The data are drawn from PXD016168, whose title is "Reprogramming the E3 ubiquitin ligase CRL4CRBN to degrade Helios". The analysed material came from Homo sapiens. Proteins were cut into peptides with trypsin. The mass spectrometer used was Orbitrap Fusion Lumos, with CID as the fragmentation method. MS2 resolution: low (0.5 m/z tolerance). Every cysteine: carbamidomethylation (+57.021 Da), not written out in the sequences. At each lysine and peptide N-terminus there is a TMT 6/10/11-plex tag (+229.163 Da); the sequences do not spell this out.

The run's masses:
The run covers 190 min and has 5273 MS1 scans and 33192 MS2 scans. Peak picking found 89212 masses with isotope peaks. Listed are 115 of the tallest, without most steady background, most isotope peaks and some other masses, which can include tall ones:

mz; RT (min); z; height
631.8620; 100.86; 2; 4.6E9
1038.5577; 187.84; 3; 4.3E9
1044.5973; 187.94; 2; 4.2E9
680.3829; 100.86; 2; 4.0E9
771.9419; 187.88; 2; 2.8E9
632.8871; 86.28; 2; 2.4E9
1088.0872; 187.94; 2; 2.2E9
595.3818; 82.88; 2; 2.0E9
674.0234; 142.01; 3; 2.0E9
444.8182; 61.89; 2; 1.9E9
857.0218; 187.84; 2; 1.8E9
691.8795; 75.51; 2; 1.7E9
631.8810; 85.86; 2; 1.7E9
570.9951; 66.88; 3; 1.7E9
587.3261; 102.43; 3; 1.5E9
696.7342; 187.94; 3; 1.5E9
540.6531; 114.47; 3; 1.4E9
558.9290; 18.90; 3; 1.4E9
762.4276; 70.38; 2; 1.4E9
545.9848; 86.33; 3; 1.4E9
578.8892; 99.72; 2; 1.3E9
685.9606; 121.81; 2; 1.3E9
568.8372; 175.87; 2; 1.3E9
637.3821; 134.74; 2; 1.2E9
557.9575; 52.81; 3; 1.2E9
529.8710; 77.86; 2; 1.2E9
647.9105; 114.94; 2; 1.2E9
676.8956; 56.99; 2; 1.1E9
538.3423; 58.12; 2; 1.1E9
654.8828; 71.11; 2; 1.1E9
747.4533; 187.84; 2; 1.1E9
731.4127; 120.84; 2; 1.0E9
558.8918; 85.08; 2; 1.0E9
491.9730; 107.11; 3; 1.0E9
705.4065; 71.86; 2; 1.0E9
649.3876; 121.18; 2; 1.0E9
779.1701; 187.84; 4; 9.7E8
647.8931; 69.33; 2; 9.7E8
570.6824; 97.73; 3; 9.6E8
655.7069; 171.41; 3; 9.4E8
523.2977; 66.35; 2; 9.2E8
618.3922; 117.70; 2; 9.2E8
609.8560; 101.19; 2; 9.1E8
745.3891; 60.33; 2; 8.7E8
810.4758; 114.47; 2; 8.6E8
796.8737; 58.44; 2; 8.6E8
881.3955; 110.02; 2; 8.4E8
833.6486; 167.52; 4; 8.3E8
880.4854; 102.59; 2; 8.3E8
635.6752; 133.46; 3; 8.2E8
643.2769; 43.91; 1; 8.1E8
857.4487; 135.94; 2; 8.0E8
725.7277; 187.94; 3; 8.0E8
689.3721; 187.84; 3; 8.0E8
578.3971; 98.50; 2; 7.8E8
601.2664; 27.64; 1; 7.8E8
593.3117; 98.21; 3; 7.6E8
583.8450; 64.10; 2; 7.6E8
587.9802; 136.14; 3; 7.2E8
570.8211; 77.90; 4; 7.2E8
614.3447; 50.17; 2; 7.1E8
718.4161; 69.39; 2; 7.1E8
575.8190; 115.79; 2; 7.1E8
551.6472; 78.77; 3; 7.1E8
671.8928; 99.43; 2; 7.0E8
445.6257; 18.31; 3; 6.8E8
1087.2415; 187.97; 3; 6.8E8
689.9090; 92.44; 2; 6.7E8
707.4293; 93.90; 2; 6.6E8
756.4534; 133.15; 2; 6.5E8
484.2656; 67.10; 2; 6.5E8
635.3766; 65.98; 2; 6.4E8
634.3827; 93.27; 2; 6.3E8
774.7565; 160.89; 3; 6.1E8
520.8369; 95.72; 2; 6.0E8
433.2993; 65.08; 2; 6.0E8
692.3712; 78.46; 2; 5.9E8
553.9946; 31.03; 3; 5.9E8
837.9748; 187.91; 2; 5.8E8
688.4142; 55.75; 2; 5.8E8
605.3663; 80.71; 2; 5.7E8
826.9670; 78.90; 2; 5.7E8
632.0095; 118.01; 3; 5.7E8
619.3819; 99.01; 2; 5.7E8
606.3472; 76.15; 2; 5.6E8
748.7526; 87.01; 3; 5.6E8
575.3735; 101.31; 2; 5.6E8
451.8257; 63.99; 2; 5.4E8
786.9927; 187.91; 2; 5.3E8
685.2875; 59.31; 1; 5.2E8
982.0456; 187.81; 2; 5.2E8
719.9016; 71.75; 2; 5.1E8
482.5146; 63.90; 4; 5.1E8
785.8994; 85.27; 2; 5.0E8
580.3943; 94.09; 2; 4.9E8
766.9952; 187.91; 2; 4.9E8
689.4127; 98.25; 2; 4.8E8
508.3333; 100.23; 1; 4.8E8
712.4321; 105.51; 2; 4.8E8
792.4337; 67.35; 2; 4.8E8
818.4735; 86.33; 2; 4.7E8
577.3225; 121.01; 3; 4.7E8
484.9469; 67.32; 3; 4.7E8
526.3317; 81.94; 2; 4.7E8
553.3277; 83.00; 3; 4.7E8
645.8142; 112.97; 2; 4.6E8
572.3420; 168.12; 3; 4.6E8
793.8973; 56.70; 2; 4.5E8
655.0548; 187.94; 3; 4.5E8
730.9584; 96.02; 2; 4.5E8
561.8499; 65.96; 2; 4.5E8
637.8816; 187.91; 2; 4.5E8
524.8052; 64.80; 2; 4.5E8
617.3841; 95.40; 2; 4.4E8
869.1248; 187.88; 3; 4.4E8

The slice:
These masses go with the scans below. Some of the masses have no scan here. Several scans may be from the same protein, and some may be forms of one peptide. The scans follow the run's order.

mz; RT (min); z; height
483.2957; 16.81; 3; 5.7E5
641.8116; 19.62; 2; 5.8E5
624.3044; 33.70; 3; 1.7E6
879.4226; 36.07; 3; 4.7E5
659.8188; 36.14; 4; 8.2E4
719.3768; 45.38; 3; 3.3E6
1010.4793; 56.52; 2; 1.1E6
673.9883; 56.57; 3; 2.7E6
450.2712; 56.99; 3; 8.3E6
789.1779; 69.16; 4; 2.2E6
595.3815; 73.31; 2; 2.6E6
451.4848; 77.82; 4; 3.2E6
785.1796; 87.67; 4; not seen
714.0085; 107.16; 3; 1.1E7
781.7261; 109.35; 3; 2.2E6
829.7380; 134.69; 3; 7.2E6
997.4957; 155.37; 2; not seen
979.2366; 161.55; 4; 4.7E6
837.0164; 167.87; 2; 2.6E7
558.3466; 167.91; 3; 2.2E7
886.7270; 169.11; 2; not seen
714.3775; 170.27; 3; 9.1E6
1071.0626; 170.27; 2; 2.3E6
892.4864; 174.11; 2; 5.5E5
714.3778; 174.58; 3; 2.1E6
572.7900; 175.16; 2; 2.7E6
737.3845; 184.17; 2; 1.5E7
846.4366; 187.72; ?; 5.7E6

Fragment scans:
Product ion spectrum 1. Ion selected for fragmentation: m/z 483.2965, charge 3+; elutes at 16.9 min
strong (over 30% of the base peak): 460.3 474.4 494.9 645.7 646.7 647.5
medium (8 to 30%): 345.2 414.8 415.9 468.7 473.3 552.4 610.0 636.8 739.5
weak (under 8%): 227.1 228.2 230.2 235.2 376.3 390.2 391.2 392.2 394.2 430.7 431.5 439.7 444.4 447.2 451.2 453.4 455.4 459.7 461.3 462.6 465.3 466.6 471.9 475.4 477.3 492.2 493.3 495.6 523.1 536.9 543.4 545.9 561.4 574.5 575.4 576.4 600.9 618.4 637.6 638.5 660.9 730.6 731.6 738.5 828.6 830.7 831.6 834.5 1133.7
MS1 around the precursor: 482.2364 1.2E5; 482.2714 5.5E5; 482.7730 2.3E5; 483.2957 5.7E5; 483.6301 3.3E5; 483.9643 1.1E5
Match: DDTGPKK 0.98
From: RNA-binding motif protein, X-linked 2 (RBMX2, Q9Y388)
Peak annotations:
ion	m/z
b(1)+	345.2
y(1)+	376.3
y(4)++	444.4
b(2)+	460.3
b(2)+ iso1	461.3
y(5)++	494.9
b(6)++	536.9
y(6)++	552.4
b(3)+	561.4
b(4)+	618.4
y(3)+	830.7
y(3)+ iso1	831.6

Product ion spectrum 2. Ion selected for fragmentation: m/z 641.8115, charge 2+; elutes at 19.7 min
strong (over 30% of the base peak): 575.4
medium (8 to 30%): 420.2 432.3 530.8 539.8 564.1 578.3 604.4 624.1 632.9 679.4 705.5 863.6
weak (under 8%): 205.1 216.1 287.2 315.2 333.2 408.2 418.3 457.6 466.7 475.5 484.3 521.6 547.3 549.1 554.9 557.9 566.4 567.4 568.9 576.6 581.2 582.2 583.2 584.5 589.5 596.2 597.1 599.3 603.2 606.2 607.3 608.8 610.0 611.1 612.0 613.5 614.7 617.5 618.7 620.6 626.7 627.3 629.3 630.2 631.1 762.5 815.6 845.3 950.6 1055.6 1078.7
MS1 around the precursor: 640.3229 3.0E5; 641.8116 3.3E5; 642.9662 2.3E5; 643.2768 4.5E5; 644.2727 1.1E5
Match: NM(ox)ITGTSQAD 0.99
From: Elongation factor 1-alpha 1 (EEF1A1, P68104) (or a close relative)
Peak annotations:
ion	m/z
y(3)+	333.2
y(4)+	420.2
y(6)+	578.3
b(3)+	604.4
prec-H2O++	632.9
y(7)+	679.4
b(4)+	705.5
b(5)+	762.5
b(6)+	863.6
b(7)+	950.6
b(8)+	1078.7

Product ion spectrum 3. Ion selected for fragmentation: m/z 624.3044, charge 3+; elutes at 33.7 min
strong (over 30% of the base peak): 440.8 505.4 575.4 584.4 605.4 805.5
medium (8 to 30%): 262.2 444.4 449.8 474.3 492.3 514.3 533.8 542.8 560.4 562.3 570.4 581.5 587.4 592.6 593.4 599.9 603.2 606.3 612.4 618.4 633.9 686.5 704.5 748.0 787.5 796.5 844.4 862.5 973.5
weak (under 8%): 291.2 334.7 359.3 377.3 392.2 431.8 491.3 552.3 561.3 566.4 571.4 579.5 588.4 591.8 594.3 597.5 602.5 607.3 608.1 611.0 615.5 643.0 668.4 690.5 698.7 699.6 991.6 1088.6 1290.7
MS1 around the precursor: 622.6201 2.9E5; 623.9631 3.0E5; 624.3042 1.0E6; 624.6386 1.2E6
Match: TLHSDDEGT(-h2o)VLDDSR 0.65; TLHSDD(-h2o)EGTVLDDSR 0.10; TLHSDDEGTVLD(-h2o)DSR 0.05; something unlisted 0.20
Localization is not certain.
From: AH receptor-interacting protein (AIP, O00170)
Peak annotations for the leading candidate:
ion	m/z
y(2)+	262.2
b(3)++	291.2
b(4)++	334.7
y(3)+	377.3
b(5)++	392.2
b(6)-H2O++	440.8
b(2)+	444.4
b(6)++	449.8
y(4)-H2O+	474.3
y(4)+	492.3
b(7)-H2O++	505.4
b(7)++ or y(14)+++	514.3
b(8)-H2O++	533.8
b(8)++	542.8
b(9)-H2O++	575.4
b(3)+	581.5
b(9)++	584.4
y(5)-H2O+	587.4
y(11)++	602.5
y(5)+	605.4
y(5)+ iso1	606.3
prec-H2O+++	618.4
b(10)++	633.9
b(4)+	668.4
y(6)-H2O+	686.5
b(11)++	690.5
y(6)+	704.5
b(12)++	748.0
y(7)+	787.5
b(13)-H2O++	796.5
b(13)++	805.5
y(8)+	844.4
y(9)+	973.5
y(10)+	1088.6
y(12)+	1290.7

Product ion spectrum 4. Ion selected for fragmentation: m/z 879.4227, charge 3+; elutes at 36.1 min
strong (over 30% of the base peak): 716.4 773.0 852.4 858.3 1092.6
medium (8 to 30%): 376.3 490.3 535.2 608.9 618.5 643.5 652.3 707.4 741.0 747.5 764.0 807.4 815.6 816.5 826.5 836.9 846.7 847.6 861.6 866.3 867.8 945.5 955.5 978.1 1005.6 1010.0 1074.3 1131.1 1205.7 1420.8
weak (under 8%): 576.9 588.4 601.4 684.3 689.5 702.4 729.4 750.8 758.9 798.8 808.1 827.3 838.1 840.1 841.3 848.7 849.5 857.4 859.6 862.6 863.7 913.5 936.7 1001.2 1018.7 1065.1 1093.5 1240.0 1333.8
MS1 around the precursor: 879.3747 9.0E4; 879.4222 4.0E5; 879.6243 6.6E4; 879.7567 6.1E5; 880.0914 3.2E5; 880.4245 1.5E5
Match: ETQTHENM(ox)SQLSEEEQNK 0.99
From: Kanadaptin (SLC4A1AP, Q9BWU0)
Peak annotations:
ion	m/z
y(1)+	376.3
y(2)+	490.3
b(7)++	535.2
b(3)+	588.4
y(3)-NH3+	601.4
b(8)++	608.9
y(3)+	618.5
b(9)-H2O++	643.5
b(9)++	652.3
b(4)+	689.5
b(10)-H2O++	707.4
b(10)++	716.4
y(4)-H2O+	729.4
y(4)+	747.5
b(11)-H2O++	764.0
b(11)++	773.0
b(12)-H2O++	807.4
b(12)++	816.5
b(5)+	826.5
y(5)-NH3+	859.6
b(14)++	945.5
b(6)+	955.5
y(6)+	1005.6
b(15)++	1010.0
b(16)-H2O++	1065.1
b(16)++	1074.3
y(7)+	1092.6
y(7)+ iso1	1093.5
y(8)+	1205.7
y(9)+	1333.8
y(10)+	1420.8

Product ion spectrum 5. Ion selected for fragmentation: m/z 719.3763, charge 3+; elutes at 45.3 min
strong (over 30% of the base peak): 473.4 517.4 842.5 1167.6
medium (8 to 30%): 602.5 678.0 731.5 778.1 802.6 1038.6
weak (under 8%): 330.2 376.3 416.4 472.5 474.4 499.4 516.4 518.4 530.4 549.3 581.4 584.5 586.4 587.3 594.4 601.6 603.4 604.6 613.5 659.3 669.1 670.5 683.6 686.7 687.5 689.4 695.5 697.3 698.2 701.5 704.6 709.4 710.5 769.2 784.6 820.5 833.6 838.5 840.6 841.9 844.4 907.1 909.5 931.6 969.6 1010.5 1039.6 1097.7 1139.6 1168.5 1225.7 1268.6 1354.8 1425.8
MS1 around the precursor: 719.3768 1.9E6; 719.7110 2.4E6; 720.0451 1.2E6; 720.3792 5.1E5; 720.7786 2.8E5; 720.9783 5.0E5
Match: SVTPPEEQQEAEEPK 0.99
From: M-phase inducer phosphatase 2 (CDC25B, P30305)
Peak annotations:
ion	m/z
y(1)+	376.3
b(2)+	416.4
y(2)+	473.4
y(2)+ iso1	474.4
b(3)+	517.4
b(3)+ iso1	518.4
y(3)-H2O+	584.5
y(3)+	602.5
y(3)+ iso1	603.4
b(9)++	613.5
b(10)-H2O++	669.1
b(10)++	678.0
b(11)-H2O++	704.6
y(4)+	731.5
b(12)-H2O++	769.2
b(12)++	778.1
y(5)+	802.6
y(12)++	820.5
b(13)-H2O++	833.6
b(6)+	840.6
b(13)++	842.5
y(6)+	931.6
b(7)+	969.6
b(8)+	1097.7
b(9)+	1225.7
b(10)+	1354.8
b(11)+	1425.8

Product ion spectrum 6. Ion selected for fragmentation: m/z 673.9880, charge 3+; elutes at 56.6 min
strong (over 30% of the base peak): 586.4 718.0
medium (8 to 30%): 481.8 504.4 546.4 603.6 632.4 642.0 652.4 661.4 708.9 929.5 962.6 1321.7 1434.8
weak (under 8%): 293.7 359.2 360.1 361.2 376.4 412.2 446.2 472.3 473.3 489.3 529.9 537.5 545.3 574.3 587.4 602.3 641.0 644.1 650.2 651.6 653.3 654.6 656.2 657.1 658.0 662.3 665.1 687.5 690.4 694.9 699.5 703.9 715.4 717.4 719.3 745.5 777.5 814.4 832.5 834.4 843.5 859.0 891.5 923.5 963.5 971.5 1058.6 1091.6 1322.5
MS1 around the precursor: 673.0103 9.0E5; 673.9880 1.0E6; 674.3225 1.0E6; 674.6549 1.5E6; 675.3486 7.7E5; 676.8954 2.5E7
Match: EIMSSGGAEDDIPQGER 0.99
From: Protein SCAI (SCAI, Q8N9R8)
Peak annotations:
ion	m/z
y(3)+	361.2
b(8)++	481.8
y(4)+	489.3
y(9)++	529.9
b(9)++	546.4
y(5)+	586.4
y(5)+ iso1	587.4
b(3)+ or b(10)++	603.6
b(11)-H2O++	652.4
b(11)++	661.4
b(4)+	690.4
y(6)+	699.5
b(12)-H2O++	708.9
b(12)++	718.0
b(5)+	777.5
y(7)+	814.4
b(6)+	834.4
b(15)++	859.0
b(7)+	891.5
b(16)++	923.5
y(8)+	929.5
b(8)+	962.6
b(8)+ iso1	963.5
y(9)+	1058.6
b(9)+	1091.6
b(11)+	1321.7
b(11)+ iso1	1322.5
b(12)+	1434.8

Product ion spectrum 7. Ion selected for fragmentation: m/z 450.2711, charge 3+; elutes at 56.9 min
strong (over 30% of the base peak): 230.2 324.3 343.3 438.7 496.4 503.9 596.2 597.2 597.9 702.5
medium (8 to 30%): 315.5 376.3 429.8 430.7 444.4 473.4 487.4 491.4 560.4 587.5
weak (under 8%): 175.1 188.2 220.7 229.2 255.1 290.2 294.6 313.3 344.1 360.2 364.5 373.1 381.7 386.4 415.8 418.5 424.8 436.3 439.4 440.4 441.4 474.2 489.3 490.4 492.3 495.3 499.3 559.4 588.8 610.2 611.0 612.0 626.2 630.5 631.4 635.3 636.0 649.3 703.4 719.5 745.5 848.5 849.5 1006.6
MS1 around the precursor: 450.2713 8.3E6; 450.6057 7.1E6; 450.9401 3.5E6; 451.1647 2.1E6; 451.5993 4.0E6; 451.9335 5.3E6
Match: IPFDRDK 0.99
From: GPALPP motifs-containing protein 1 (GPALPP1, Q8IXQ4)
Peak annotations:
ion	m/z
y(3)++	324.3
b(1)+	343.3
y(1)+	376.3
y(4)++	381.7
b(5)++	429.8
prec-H2O+++	444.4
y(2)-H2O+	473.4
y(2)-H2O+ iso1	474.2
b(6)++	487.4
y(2)+	491.4
y(2)+ iso1	492.3
y(6)++	503.9
b(3)+	587.5
y(3)-NH3+	630.5
y(3)-NH3+ iso1	631.4
b(4)+	702.5
b(4)+ iso1	703.4
y(4)-NH3+	745.5
y(6)+	1006.6

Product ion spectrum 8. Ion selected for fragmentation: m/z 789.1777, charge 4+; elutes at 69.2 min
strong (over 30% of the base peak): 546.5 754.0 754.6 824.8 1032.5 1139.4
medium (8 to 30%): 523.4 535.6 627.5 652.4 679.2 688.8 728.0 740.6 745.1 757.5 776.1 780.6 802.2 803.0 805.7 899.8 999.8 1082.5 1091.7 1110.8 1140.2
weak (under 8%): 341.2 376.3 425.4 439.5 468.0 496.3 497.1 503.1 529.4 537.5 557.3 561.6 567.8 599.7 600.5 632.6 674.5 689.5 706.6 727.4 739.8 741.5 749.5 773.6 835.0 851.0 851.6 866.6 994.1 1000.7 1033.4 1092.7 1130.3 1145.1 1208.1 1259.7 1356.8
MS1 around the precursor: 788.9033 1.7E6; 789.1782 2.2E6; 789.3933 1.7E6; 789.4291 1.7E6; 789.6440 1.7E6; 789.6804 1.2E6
Match: AKPPPGGGEQEPPPPPAPQDVEM(ox)K 0.99
From: 26S proteasome non-ATPase regulatory subunit 3 (PSMD3, O43242)
Peak annotations:
ion	m/z
y(2)+	523.4
y(7)++	546.5
y(3)+	652.4
y(10)++	679.2
b(11)++	754.0
y(12)++	776.1
y(13)++	824.8
b(13)++	851.0
y(5)+	866.6
b(14)++	899.8
b(17)++	1032.5
y(7)+	1091.7
y(7)+ iso1	1092.7
y(9)+	1259.7
y(10)+	1356.8

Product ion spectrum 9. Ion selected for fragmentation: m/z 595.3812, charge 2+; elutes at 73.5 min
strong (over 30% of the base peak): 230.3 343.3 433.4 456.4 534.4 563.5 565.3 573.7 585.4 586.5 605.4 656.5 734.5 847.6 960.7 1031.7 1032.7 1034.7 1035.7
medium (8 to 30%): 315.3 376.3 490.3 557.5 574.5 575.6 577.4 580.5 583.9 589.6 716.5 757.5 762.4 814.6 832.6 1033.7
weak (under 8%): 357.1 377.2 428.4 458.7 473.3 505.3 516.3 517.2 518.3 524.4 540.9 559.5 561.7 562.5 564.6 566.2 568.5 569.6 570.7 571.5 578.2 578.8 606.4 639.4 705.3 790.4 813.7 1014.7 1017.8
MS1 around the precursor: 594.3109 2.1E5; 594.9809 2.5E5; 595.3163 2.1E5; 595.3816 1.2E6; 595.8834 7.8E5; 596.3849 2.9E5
Match: LLEATGK 0.99
From: Apolipoprotein B receptor (APOBR, Q0VD83) (or a close relative)
Peak annotations:
ion	m/z
a(1)+	315.3
b(1)+	343.3
y(1)+	376.3
y(1)+ iso1	377.2
a(2)+	428.4
y(2)+	433.4
b(2)+	456.4
y(3)-H2O+	516.3
y(3)+	534.4
a(3)+	557.5
b(3)+	585.4
y(4)+	605.4
y(4)+ iso1	606.4
b(4)+	656.5
y(5)-H2O+	716.5
y(5)+	734.5
b(5)+	757.5
b(6)+	814.6
y(6)+	847.6

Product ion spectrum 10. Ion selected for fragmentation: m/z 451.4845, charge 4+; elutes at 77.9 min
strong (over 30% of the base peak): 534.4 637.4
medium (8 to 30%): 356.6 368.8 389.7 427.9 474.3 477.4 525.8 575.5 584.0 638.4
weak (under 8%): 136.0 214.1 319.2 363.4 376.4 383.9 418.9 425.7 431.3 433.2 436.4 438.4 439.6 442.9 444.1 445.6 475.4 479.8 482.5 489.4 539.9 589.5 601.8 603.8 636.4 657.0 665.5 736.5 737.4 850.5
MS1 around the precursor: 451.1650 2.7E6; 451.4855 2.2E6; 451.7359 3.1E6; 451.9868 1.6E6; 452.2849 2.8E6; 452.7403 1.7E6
Match: PFYVNVEFHHER 0.99
From: Breakpoint cluster region protein (BCR, P11274)
Peak annotations:
ion	m/z
imm. Y	136.0
y(8)+++	356.6
y(5)++	363.4
b(4)++	368.8
y(9)+++	389.7
y(6)-H2O++	418.9
y(6)++	427.9
y(10)+++	444.1
b(2)+	474.3
y(7)++	477.4
y(8)++	534.4
b(7)++	539.9
y(9)++	584.0
b(3)+	637.4
b(3)+ iso1	638.4
y(10)++	665.5
b(4)+	736.5
b(4)+ iso1	737.4
b(5)+	850.5

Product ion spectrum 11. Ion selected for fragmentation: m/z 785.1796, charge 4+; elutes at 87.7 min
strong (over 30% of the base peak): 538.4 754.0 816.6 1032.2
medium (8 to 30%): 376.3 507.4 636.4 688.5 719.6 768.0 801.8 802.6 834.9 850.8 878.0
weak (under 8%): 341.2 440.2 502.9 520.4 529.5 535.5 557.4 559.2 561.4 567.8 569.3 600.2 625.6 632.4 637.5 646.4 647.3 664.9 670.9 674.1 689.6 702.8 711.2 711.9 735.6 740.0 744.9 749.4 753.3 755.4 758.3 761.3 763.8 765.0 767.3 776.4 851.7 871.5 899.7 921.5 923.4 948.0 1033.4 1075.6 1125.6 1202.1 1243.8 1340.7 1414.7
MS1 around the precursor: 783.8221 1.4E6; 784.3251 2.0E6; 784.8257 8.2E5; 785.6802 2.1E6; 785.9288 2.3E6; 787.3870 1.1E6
Compared with scan 8, the neutral mass is about 15.99 Da lighter. Shared peaks include scan 8's b(11)++, b(13)++, b(14)++ and b(17)++. Moved by the same mass, divided by the ion's charge: that scan's y(2)+ to 507.4, y(3)+ to 636.4, y(7)+ to 1075.6, y(7)++ to 538.4, y(9)+ to 1243.8.
Match: AKPPPGGGEQEPPPPPAPQDVEMK 0.99
From: 26S proteasome non-ATPase regulatory subunit 3 (PSMD3, O43242)
Peak annotations:
ion	m/z
y(1)+	376.3
y(2)+	507.4
y(7)++	538.4
y(3)+	636.4
y(3)+ iso1	637.5
y(10)++	670.9
y(11)++	719.6
y(4)+	735.6
b(11)++	754.0
y(12)++	768.0
b(12)++	802.6
y(13)++	816.6
b(13)++	850.8
b(14)++	899.7
b(17)++	1032.2
y(7)+	1075.6
y(9)+	1243.8
y(10)+	1340.7

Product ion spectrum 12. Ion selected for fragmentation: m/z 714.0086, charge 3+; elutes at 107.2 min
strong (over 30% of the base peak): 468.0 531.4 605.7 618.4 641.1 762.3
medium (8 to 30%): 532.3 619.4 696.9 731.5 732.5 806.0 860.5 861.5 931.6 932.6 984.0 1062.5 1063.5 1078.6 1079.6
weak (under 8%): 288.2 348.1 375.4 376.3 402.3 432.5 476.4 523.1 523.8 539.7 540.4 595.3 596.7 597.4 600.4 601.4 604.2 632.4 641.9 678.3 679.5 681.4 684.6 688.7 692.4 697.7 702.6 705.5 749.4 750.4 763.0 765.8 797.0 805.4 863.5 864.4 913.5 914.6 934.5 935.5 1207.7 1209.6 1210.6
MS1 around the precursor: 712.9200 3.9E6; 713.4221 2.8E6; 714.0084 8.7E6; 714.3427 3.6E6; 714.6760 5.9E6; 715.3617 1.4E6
Match: CCQANAQFAEISENLR 0.99
From: Breakpoint cluster region protein (BCR, P11274)
Peak annotations:
ion	m/z
y(2)+	288.2
y(3)+	402.3
b(6)++	468.0
y(4)+	531.4
y(5)-H2O+	600.4
y(5)-NH3+	601.4
b(8)++	605.7
y(5)+	618.4
y(5)+ iso1	619.4
b(9)++	641.1
b(3)+	678.3
b(3)+ iso1	679.5
b(10)++	705.5
y(6)+	731.5
b(4)+	749.4
b(4)+ iso1	750.4
b(11)++	762.3
y(7)+	860.5
b(5)+	863.5
b(5)+ iso1	864.4
y(8)+	931.6
b(6)+	934.5
b(7)+	1062.5
b(7)+ iso1	1063.5
y(9)+	1078.6
b(8)+	1209.6

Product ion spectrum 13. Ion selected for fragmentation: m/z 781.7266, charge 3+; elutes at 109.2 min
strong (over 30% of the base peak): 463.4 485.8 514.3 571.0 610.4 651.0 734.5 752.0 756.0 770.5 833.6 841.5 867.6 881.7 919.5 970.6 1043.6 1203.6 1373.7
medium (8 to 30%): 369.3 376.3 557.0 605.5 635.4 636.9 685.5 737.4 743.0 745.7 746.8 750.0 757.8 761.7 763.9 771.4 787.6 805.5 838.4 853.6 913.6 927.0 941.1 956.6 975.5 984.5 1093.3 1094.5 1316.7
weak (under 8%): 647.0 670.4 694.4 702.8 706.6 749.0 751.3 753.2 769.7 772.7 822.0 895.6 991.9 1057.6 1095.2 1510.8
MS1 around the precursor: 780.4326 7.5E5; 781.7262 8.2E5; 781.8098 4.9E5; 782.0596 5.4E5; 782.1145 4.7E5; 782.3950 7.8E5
Match: YQNVVHGLCSDACFSK 0.99
From: Zinc finger MYM-type protein 6 (ZMYM6, O95789)
Peak annotations:
ion	m/z
y(1)+	376.3
y(2)+	463.4
b(6)++	485.8
b(7)++	514.3
b(8)++	571.0
y(3)+	610.4
b(3)+	635.4
b(9)++	651.0
b(10)-H2O++	685.5
b(10)++	694.4
a(4)+	706.6
b(4)+	734.5
b(11)-H2O++	743.0
b(11)++	752.0
y(11)++	756.0
y(4)+	770.5
y(4)+ iso1	771.4
b(12)++	787.6
y(12)++	805.5
b(5)+	833.6
y(5)+	841.5
b(13)++	867.6
b(14)++	941.1
y(6)+	956.6
b(6)+	970.6
b(15)-H2O++	975.5
b(15)++	984.5
y(7)+	1043.6
y(8)+	1203.6
y(9)+	1316.7
y(10)+	1373.7
y(11)+	1510.8

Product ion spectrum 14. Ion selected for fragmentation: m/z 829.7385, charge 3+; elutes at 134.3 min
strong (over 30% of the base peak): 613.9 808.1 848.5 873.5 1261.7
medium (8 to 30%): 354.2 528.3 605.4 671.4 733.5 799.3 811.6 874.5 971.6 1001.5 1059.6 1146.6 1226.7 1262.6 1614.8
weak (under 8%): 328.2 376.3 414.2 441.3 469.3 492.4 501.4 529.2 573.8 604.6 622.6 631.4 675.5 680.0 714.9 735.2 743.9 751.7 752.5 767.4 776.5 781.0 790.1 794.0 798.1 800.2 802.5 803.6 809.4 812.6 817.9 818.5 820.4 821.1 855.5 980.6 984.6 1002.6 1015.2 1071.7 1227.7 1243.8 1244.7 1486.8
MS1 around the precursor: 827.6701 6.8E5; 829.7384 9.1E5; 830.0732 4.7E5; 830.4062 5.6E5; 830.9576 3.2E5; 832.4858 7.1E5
Match: VFQEDPNSDPQQPTFSLTAH 0.99
From: Probable cytosolic iron-sulfur protein assembly protein CIAO1 (CIAO1, O76071)
Peak annotations:
ion	m/z
y(3)+	328.2
y(4)+	441.3
y(9)++	501.4
y(5)+	528.3
y(5)+ iso1	529.2
b(3)+	604.6
y(11)++	613.9
y(12)++	671.4
y(6)+	675.5
b(10)++	680.0
y(13)++	714.9
b(4)+	733.5
b(11)++	743.9
y(7)+	776.5
b(12)-H2O++	799.3
b(12)++	808.1
y(15)-H2O++	811.6
b(5)+	848.5
y(8)-H2O+	855.5
y(8)+	873.5
y(8)+ iso1	874.5
b(15)-H2O++	971.6
b(15)++	980.6
y(9)-NH3+	984.6
y(9)+	1001.5
y(9)+ iso1	1002.6
b(16)-H2O++	1015.2
b(7)+	1059.6
b(8)+	1146.6
y(11)+	1226.7
y(11)+ iso1	1227.7
b(9)-NH3+	1244.7
b(9)+	1261.7
b(9)+ iso1	1262.6
b(11)+	1486.8
b(12)+	1614.8

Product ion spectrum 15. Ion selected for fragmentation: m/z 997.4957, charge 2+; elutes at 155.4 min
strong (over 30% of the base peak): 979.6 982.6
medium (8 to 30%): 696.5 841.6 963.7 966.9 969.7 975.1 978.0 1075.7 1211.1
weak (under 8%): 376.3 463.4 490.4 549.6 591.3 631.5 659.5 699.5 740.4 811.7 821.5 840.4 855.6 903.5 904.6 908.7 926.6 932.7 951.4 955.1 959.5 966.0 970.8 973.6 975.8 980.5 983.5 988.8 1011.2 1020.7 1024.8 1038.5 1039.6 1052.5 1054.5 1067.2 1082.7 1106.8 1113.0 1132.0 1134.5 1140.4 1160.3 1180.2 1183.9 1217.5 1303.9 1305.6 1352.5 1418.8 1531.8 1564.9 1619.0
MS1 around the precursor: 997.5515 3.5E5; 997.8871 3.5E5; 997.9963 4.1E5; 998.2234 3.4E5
Match: no confident match

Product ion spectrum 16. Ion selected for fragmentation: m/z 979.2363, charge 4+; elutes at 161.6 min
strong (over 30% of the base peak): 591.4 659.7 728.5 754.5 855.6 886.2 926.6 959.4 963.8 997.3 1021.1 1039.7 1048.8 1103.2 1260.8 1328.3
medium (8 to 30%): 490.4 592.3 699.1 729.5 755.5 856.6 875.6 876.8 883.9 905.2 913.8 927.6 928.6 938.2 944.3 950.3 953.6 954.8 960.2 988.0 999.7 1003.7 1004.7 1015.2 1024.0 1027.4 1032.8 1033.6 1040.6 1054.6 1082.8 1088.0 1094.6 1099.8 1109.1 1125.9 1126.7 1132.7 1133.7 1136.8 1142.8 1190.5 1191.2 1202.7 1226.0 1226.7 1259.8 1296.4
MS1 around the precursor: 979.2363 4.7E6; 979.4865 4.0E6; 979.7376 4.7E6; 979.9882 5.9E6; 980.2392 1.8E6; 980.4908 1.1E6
Match: GLQSIFQEQGM(ox)AESVHTWQDHGYLATYTNK 0.99
From: Spermine synthase (SMS, P52788)
Peak annotations:
ion	m/z
y(2)+	490.4
y(3)+	591.4
y(3)+ iso1	592.3
y(10)++	699.1
b(5)+	728.5
b(5)+ iso1	729.5
y(4)+	754.5
y(4)+ iso1	755.5
y(5)+	855.6
y(5)+ iso1	856.6
b(6)+	875.6
y(6)+	926.6
y(6)+ iso1	927.6
b(23)+++	959.4
b(7)+	1003.7
y(15)++	1032.8
y(7)+	1039.7
y(7)+ iso1	1040.6
y(17)++	1125.9
b(8)+	1132.7
y(18)++	1190.5
y(8)+	1202.7
y(19)++	1226.0
y(9)+ or b(20)++	1259.8
b(9)+	1260.8
b(21)++	1328.3

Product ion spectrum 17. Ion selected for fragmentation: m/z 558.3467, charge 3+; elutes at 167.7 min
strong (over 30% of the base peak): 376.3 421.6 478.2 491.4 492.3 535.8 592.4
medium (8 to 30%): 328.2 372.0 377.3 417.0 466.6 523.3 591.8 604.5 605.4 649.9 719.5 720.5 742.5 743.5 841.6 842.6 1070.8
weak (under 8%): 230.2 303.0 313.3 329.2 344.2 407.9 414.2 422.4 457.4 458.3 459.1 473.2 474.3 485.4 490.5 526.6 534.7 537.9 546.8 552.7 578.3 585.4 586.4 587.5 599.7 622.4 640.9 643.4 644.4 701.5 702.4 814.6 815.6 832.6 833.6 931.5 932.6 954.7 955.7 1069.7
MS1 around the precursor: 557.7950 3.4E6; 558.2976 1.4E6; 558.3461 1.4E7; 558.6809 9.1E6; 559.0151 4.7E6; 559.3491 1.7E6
Match: IAATGVVLDLDK 0.99
From: Ribosome biogenesis protein BMS1 homolog (BMS1, Q14692)
Peak annotations:
ion	m/z
b(6)++	372.0
y(1)+	376.3
y(1)+ iso1	377.3
y(5)++	417.0
b(7)++	421.6
y(6)++	466.6
b(8)++	478.2
b(3)+	485.4
y(2)+	491.4
y(2)+ iso1	492.3
b(9)++	535.8
b(10)++	591.8
y(3)+	604.5
b(5)+	643.4
b(5)+ iso1	644.4
b(11)++	649.9
y(4)-H2O+	701.5
y(4)+	719.5
b(6)+	742.5
y(5)-H2O+	814.6
y(5)+	832.6
b(7)+	841.6
b(8)+	954.7
b(9)+	1069.7

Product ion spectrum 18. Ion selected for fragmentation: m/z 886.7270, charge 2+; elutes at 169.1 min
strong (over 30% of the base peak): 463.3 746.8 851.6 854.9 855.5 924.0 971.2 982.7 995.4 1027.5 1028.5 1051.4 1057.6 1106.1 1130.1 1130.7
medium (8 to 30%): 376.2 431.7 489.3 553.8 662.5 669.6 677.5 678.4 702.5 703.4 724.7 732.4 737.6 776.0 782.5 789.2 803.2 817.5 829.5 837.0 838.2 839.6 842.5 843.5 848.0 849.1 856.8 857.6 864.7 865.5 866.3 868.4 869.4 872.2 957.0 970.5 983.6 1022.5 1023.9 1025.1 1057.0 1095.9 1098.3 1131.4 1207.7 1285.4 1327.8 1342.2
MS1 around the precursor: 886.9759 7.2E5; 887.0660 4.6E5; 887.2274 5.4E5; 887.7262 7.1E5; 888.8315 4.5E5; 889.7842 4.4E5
Match: not identified

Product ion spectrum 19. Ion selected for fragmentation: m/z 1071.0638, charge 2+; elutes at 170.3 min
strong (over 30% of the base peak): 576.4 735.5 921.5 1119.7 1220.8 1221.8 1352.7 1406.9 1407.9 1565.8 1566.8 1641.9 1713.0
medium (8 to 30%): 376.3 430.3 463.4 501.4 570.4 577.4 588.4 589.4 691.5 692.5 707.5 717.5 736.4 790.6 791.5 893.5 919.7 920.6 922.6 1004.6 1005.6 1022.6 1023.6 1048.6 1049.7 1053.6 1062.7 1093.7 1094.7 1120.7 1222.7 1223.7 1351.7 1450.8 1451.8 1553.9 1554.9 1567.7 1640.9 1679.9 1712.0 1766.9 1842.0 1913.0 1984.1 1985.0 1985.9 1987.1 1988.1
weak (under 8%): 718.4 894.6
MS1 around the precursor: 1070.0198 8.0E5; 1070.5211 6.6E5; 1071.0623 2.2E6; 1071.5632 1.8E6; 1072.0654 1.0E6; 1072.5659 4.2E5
Match: AEASFWTAEEVDLSK 0.99
From: Ribonucleoside-diphosphate reductase subunit M2 (RRM2, P31350)
Peak annotations:
ion	m/z
y(1)+	376.3
b(2)+	430.3
y(2)+	463.4
b(3)+	501.4
b(4)-H2O+	570.4
y(3)+	576.4
y(3)+ iso1	577.4
b(4)+	588.4
b(4)+ iso1	589.4
y(4)+	691.5
y(4)+ iso1	692.5
a(5)+	707.5
b(5)-H2O+	717.5
b(5)+	735.5
b(5)+ iso1	736.4
y(5)+	790.6
y(5)+ iso1	791.5
a(6)+	893.5
y(6)+	919.7
y(6)+ iso1	920.6
b(6)+	921.5
b(7)-H2O+	1004.6
b(7)+	1022.6
y(7)+	1048.6
b(8)+	1093.7
y(8)+	1119.7
y(8)+ iso1	1120.7
y(9)+	1220.8
b(9)+	1222.7
b(10)+	1351.7
y(10)+	1406.9
b(11)+	1450.8
y(11)+	1553.9
b(12)+	1565.8
y(12)+	1640.9
y(13)+	1712.0

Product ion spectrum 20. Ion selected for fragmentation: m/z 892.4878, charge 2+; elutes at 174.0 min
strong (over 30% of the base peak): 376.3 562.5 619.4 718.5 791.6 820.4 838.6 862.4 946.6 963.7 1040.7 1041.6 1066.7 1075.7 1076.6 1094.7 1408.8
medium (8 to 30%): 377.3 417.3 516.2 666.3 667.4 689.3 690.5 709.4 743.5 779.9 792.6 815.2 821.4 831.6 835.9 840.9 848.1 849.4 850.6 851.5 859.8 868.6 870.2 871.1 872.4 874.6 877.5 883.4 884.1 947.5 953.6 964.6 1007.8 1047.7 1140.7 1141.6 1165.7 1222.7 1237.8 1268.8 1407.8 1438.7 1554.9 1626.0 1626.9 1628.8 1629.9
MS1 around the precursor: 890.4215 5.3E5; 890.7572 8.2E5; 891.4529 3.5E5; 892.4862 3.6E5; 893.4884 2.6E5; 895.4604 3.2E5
Match: FNQVLDQ(deam)FGEK 0.99
From: 26S proteasome non-ATPase regulatory subunit 3 (PSMD3, O43242)
Peak annotations:
ion	m/z
y(1)+	376.3
b(1)+	377.3
y(3)+	562.5
b(3)+	619.4
a(4)+	690.5
y(4)+	709.4
b(4)+	718.5
b(5)+	831.6
y(5)+	838.6
prec-H2O++	883.4
b(6)+	946.6
b(6)+ iso1	947.5
y(6)+	953.6
y(7)+	1066.7
b(7)+	1075.7
y(8)+	1165.7
b(8)+	1222.7
y(10)+	1407.8
b(10)+	1408.8

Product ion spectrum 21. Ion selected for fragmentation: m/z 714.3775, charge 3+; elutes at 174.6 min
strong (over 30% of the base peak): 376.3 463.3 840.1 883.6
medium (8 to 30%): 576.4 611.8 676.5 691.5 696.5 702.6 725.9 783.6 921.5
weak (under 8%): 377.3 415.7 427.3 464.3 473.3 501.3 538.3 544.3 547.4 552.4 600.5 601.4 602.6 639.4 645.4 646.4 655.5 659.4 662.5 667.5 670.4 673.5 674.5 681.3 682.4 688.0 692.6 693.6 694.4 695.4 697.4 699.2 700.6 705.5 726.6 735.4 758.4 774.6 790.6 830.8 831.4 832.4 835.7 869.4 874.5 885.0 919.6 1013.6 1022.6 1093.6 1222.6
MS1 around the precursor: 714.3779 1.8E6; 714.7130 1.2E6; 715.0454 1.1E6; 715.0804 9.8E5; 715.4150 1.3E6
Same neutral mass as scan 19, in a different charge state, but 4 min later. Shared peaks include that scan's b(7)+, b(8)+, b(9)+, y(1)+, y(2)+, y(3)+, y(4)+ and y(5)+.
Match: AEASFWTAEEVDLSK 0.99
From: Ribonucleoside-diphosphate reductase subunit M2 (RRM2, P31350)
Peak annotations:
ion	m/z
y(1)+	376.3
y(1)+ iso1	377.3
y(2)+	463.3
y(2)+ iso1	464.3
a(3)+	473.3
b(3)+	501.3
b(8)++	547.4
y(3)+	576.4
b(9)++	611.8
y(4)-H2O+	673.5
y(4)-H2O+ iso1	674.5
b(10)++	676.5
y(4)+	691.5
y(4)+ iso1	692.6
b(11)++	725.9
b(5)+	735.4
b(12)++	783.6
y(5)+	790.6
b(13)++	840.1
b(14)++	883.6
b(6)+	921.5
b(7)+	1022.6
b(8)+	1093.6
b(9)+	1222.6

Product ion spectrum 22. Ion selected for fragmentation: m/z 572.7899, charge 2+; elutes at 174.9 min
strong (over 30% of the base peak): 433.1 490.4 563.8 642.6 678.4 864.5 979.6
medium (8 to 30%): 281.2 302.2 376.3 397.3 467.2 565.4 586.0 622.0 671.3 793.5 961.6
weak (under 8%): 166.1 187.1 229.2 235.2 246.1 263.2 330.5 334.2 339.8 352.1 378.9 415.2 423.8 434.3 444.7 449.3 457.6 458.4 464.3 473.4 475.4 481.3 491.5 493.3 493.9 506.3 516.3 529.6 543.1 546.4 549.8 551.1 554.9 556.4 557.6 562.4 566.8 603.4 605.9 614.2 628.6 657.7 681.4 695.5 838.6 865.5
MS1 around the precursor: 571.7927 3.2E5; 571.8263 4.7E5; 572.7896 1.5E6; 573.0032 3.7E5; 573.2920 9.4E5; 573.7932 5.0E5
Match: SFTLDADF 0.99
From: Ribonucleoside-diphosphate reductase subunit M2 (RRM2, P31350)
Peak annotations:
ion	m/z
y(1)+	166.1
y(2)-H2O+	263.2
y(2)+	281.2
y(3)-H2O+	334.2
y(3)+	352.1
y(4)-H2O+	449.3
b(2)+	464.3
y(4)+	467.2
y(5)-H2O+	562.4
prec-H2O++	563.8
b(3)+	565.4
b(4)+	678.4
y(6)+	681.4
b(5)+	793.5
b(6)+	864.5
b(6)+ iso1	865.5
b(7)-H2O+	961.6
b(7)+	979.6

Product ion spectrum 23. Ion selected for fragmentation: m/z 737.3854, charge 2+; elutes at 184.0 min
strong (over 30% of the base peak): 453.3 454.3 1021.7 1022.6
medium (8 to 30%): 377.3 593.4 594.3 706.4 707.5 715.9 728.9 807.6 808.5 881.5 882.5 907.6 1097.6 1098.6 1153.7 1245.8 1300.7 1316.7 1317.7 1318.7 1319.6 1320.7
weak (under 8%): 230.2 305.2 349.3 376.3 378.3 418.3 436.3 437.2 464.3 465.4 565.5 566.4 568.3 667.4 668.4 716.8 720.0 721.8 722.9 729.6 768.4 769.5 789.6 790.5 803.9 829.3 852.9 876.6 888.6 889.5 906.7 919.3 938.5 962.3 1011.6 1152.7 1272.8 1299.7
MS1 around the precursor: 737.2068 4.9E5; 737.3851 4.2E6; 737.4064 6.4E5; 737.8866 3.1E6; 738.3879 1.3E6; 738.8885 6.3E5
Match: FSELTVDMFR 0.99
From: Protein SCAI (SCAI, Q8N9R8)
Peak annotations:
ion	m/z
y(2)-NH3+	305.2
a(1)+	349.3
b(1)+	377.3
b(1)+ iso1	378.3
y(3)+	453.3
b(2)+	464.3
a(3)+	565.5
y(4)+	568.3
b(3)+	593.4
y(5)+	667.4
b(4)+	706.4
y(6)+	768.4
b(5)-H2O+	789.6
b(5)-NH3+	790.5
b(5)+	807.6
y(7)+	881.5
b(6)-H2O+	888.6
b(6)+	906.7
b(7)+	1021.7
y(9)+	1097.6
b(8)+	1152.7
b(9)+	1299.7

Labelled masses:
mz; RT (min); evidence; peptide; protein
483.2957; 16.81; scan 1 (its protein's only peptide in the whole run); DDTGPKK; RBMX2 (rests on one peptide)
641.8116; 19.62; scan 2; NM(ox)ITGTSQAD; EEF1A1 (or a close relative)
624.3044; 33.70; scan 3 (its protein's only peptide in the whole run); TLHSDDEGT(-h2o)VLDDSR (site uncertain); AIP (rests on one peptide)
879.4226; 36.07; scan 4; ETQTHENM(ox)SQLSEEEQNK; SLC4A1AP
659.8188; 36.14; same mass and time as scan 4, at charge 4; ETQTHENM(ox)SQLSEEEQNK; SLC4A1AP
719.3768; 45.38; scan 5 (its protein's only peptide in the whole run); SVTPPEEQQEAEEPK; CDC25B (rests on one peptide)
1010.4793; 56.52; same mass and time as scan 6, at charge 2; EIMSSGGAEDDIPQGER; SCAI
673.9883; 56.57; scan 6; EIMSSGGAEDDIPQGER; SCAI
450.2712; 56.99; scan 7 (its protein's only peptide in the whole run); IPFDRDK; GPALPP1 (rests on one peptide)
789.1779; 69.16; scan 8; AKPPPGGGEQEPPPPPAPQDVEM(ox)K; PSMD3
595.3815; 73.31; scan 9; LLEATGK; APOBR (or a close relative)
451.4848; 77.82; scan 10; PFYVNVEFHHER; BCR
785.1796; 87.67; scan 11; AKPPPGGGEQEPPPPPAPQDVEMK; PSMD3
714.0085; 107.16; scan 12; CCQANAQFAEISENLR; BCR
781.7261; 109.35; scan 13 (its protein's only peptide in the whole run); YQNVVHGLCSDACFSK; ZMYM6 (rests on one peptide)
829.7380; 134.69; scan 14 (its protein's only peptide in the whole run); VFQEDPNSDPQQPTFSLTAH; CIAO1 (rests on one peptide)
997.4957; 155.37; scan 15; unlabelled; -
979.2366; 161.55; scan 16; GLQSIFQEQGM(ox)AESVHTWQDHGYLATYTNK; SMS
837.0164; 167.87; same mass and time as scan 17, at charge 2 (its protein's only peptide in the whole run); IAATGVVLDLDK; BMS1 (rests on one peptide)
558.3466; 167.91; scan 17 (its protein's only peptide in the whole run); IAATGVVLDLDK; BMS1 (rests on one peptide)
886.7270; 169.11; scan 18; unlabelled; -
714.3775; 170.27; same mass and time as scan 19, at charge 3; AEASFWTAEEVDLSK; RRM2
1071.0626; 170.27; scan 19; AEASFWTAEEVDLSK; RRM2
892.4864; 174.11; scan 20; FNQVLDQ(deam)FGEK; PSMD3
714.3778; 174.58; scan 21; AEASFWTAEEVDLSK; RRM2
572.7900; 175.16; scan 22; SFTLDADF; RRM2
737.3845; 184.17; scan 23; FSELTVDMFR; SCAI
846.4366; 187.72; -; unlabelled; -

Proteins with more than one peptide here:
- Scans 6 and 23: 2 peptides of Protein SCAI (SCAI, Q8N9R8). These scans cover residues 40-56 and 290-299 of its 606 residues.
- Scans 8, 11 and 20: 2 peptides of 26S proteasome non-ATPase regulatory subunit 3 (PSMD3, O43242). These scans cover residues 15-38 and 375-385 of its 534 residues.
- Scans 10 and 12: 2 peptides of Breakpoint cluster region protein (BCR, P11274). These scans cover residues 175-186 and 608-623 of its 1271 residues.
- Scans 19, 21 and 22: 2 peptides of Ribonucleoside-diphosphate reductase subunit M2 (RRM2, P31350). These scans cover residues 97-111 and 382-389 of its 389 residues.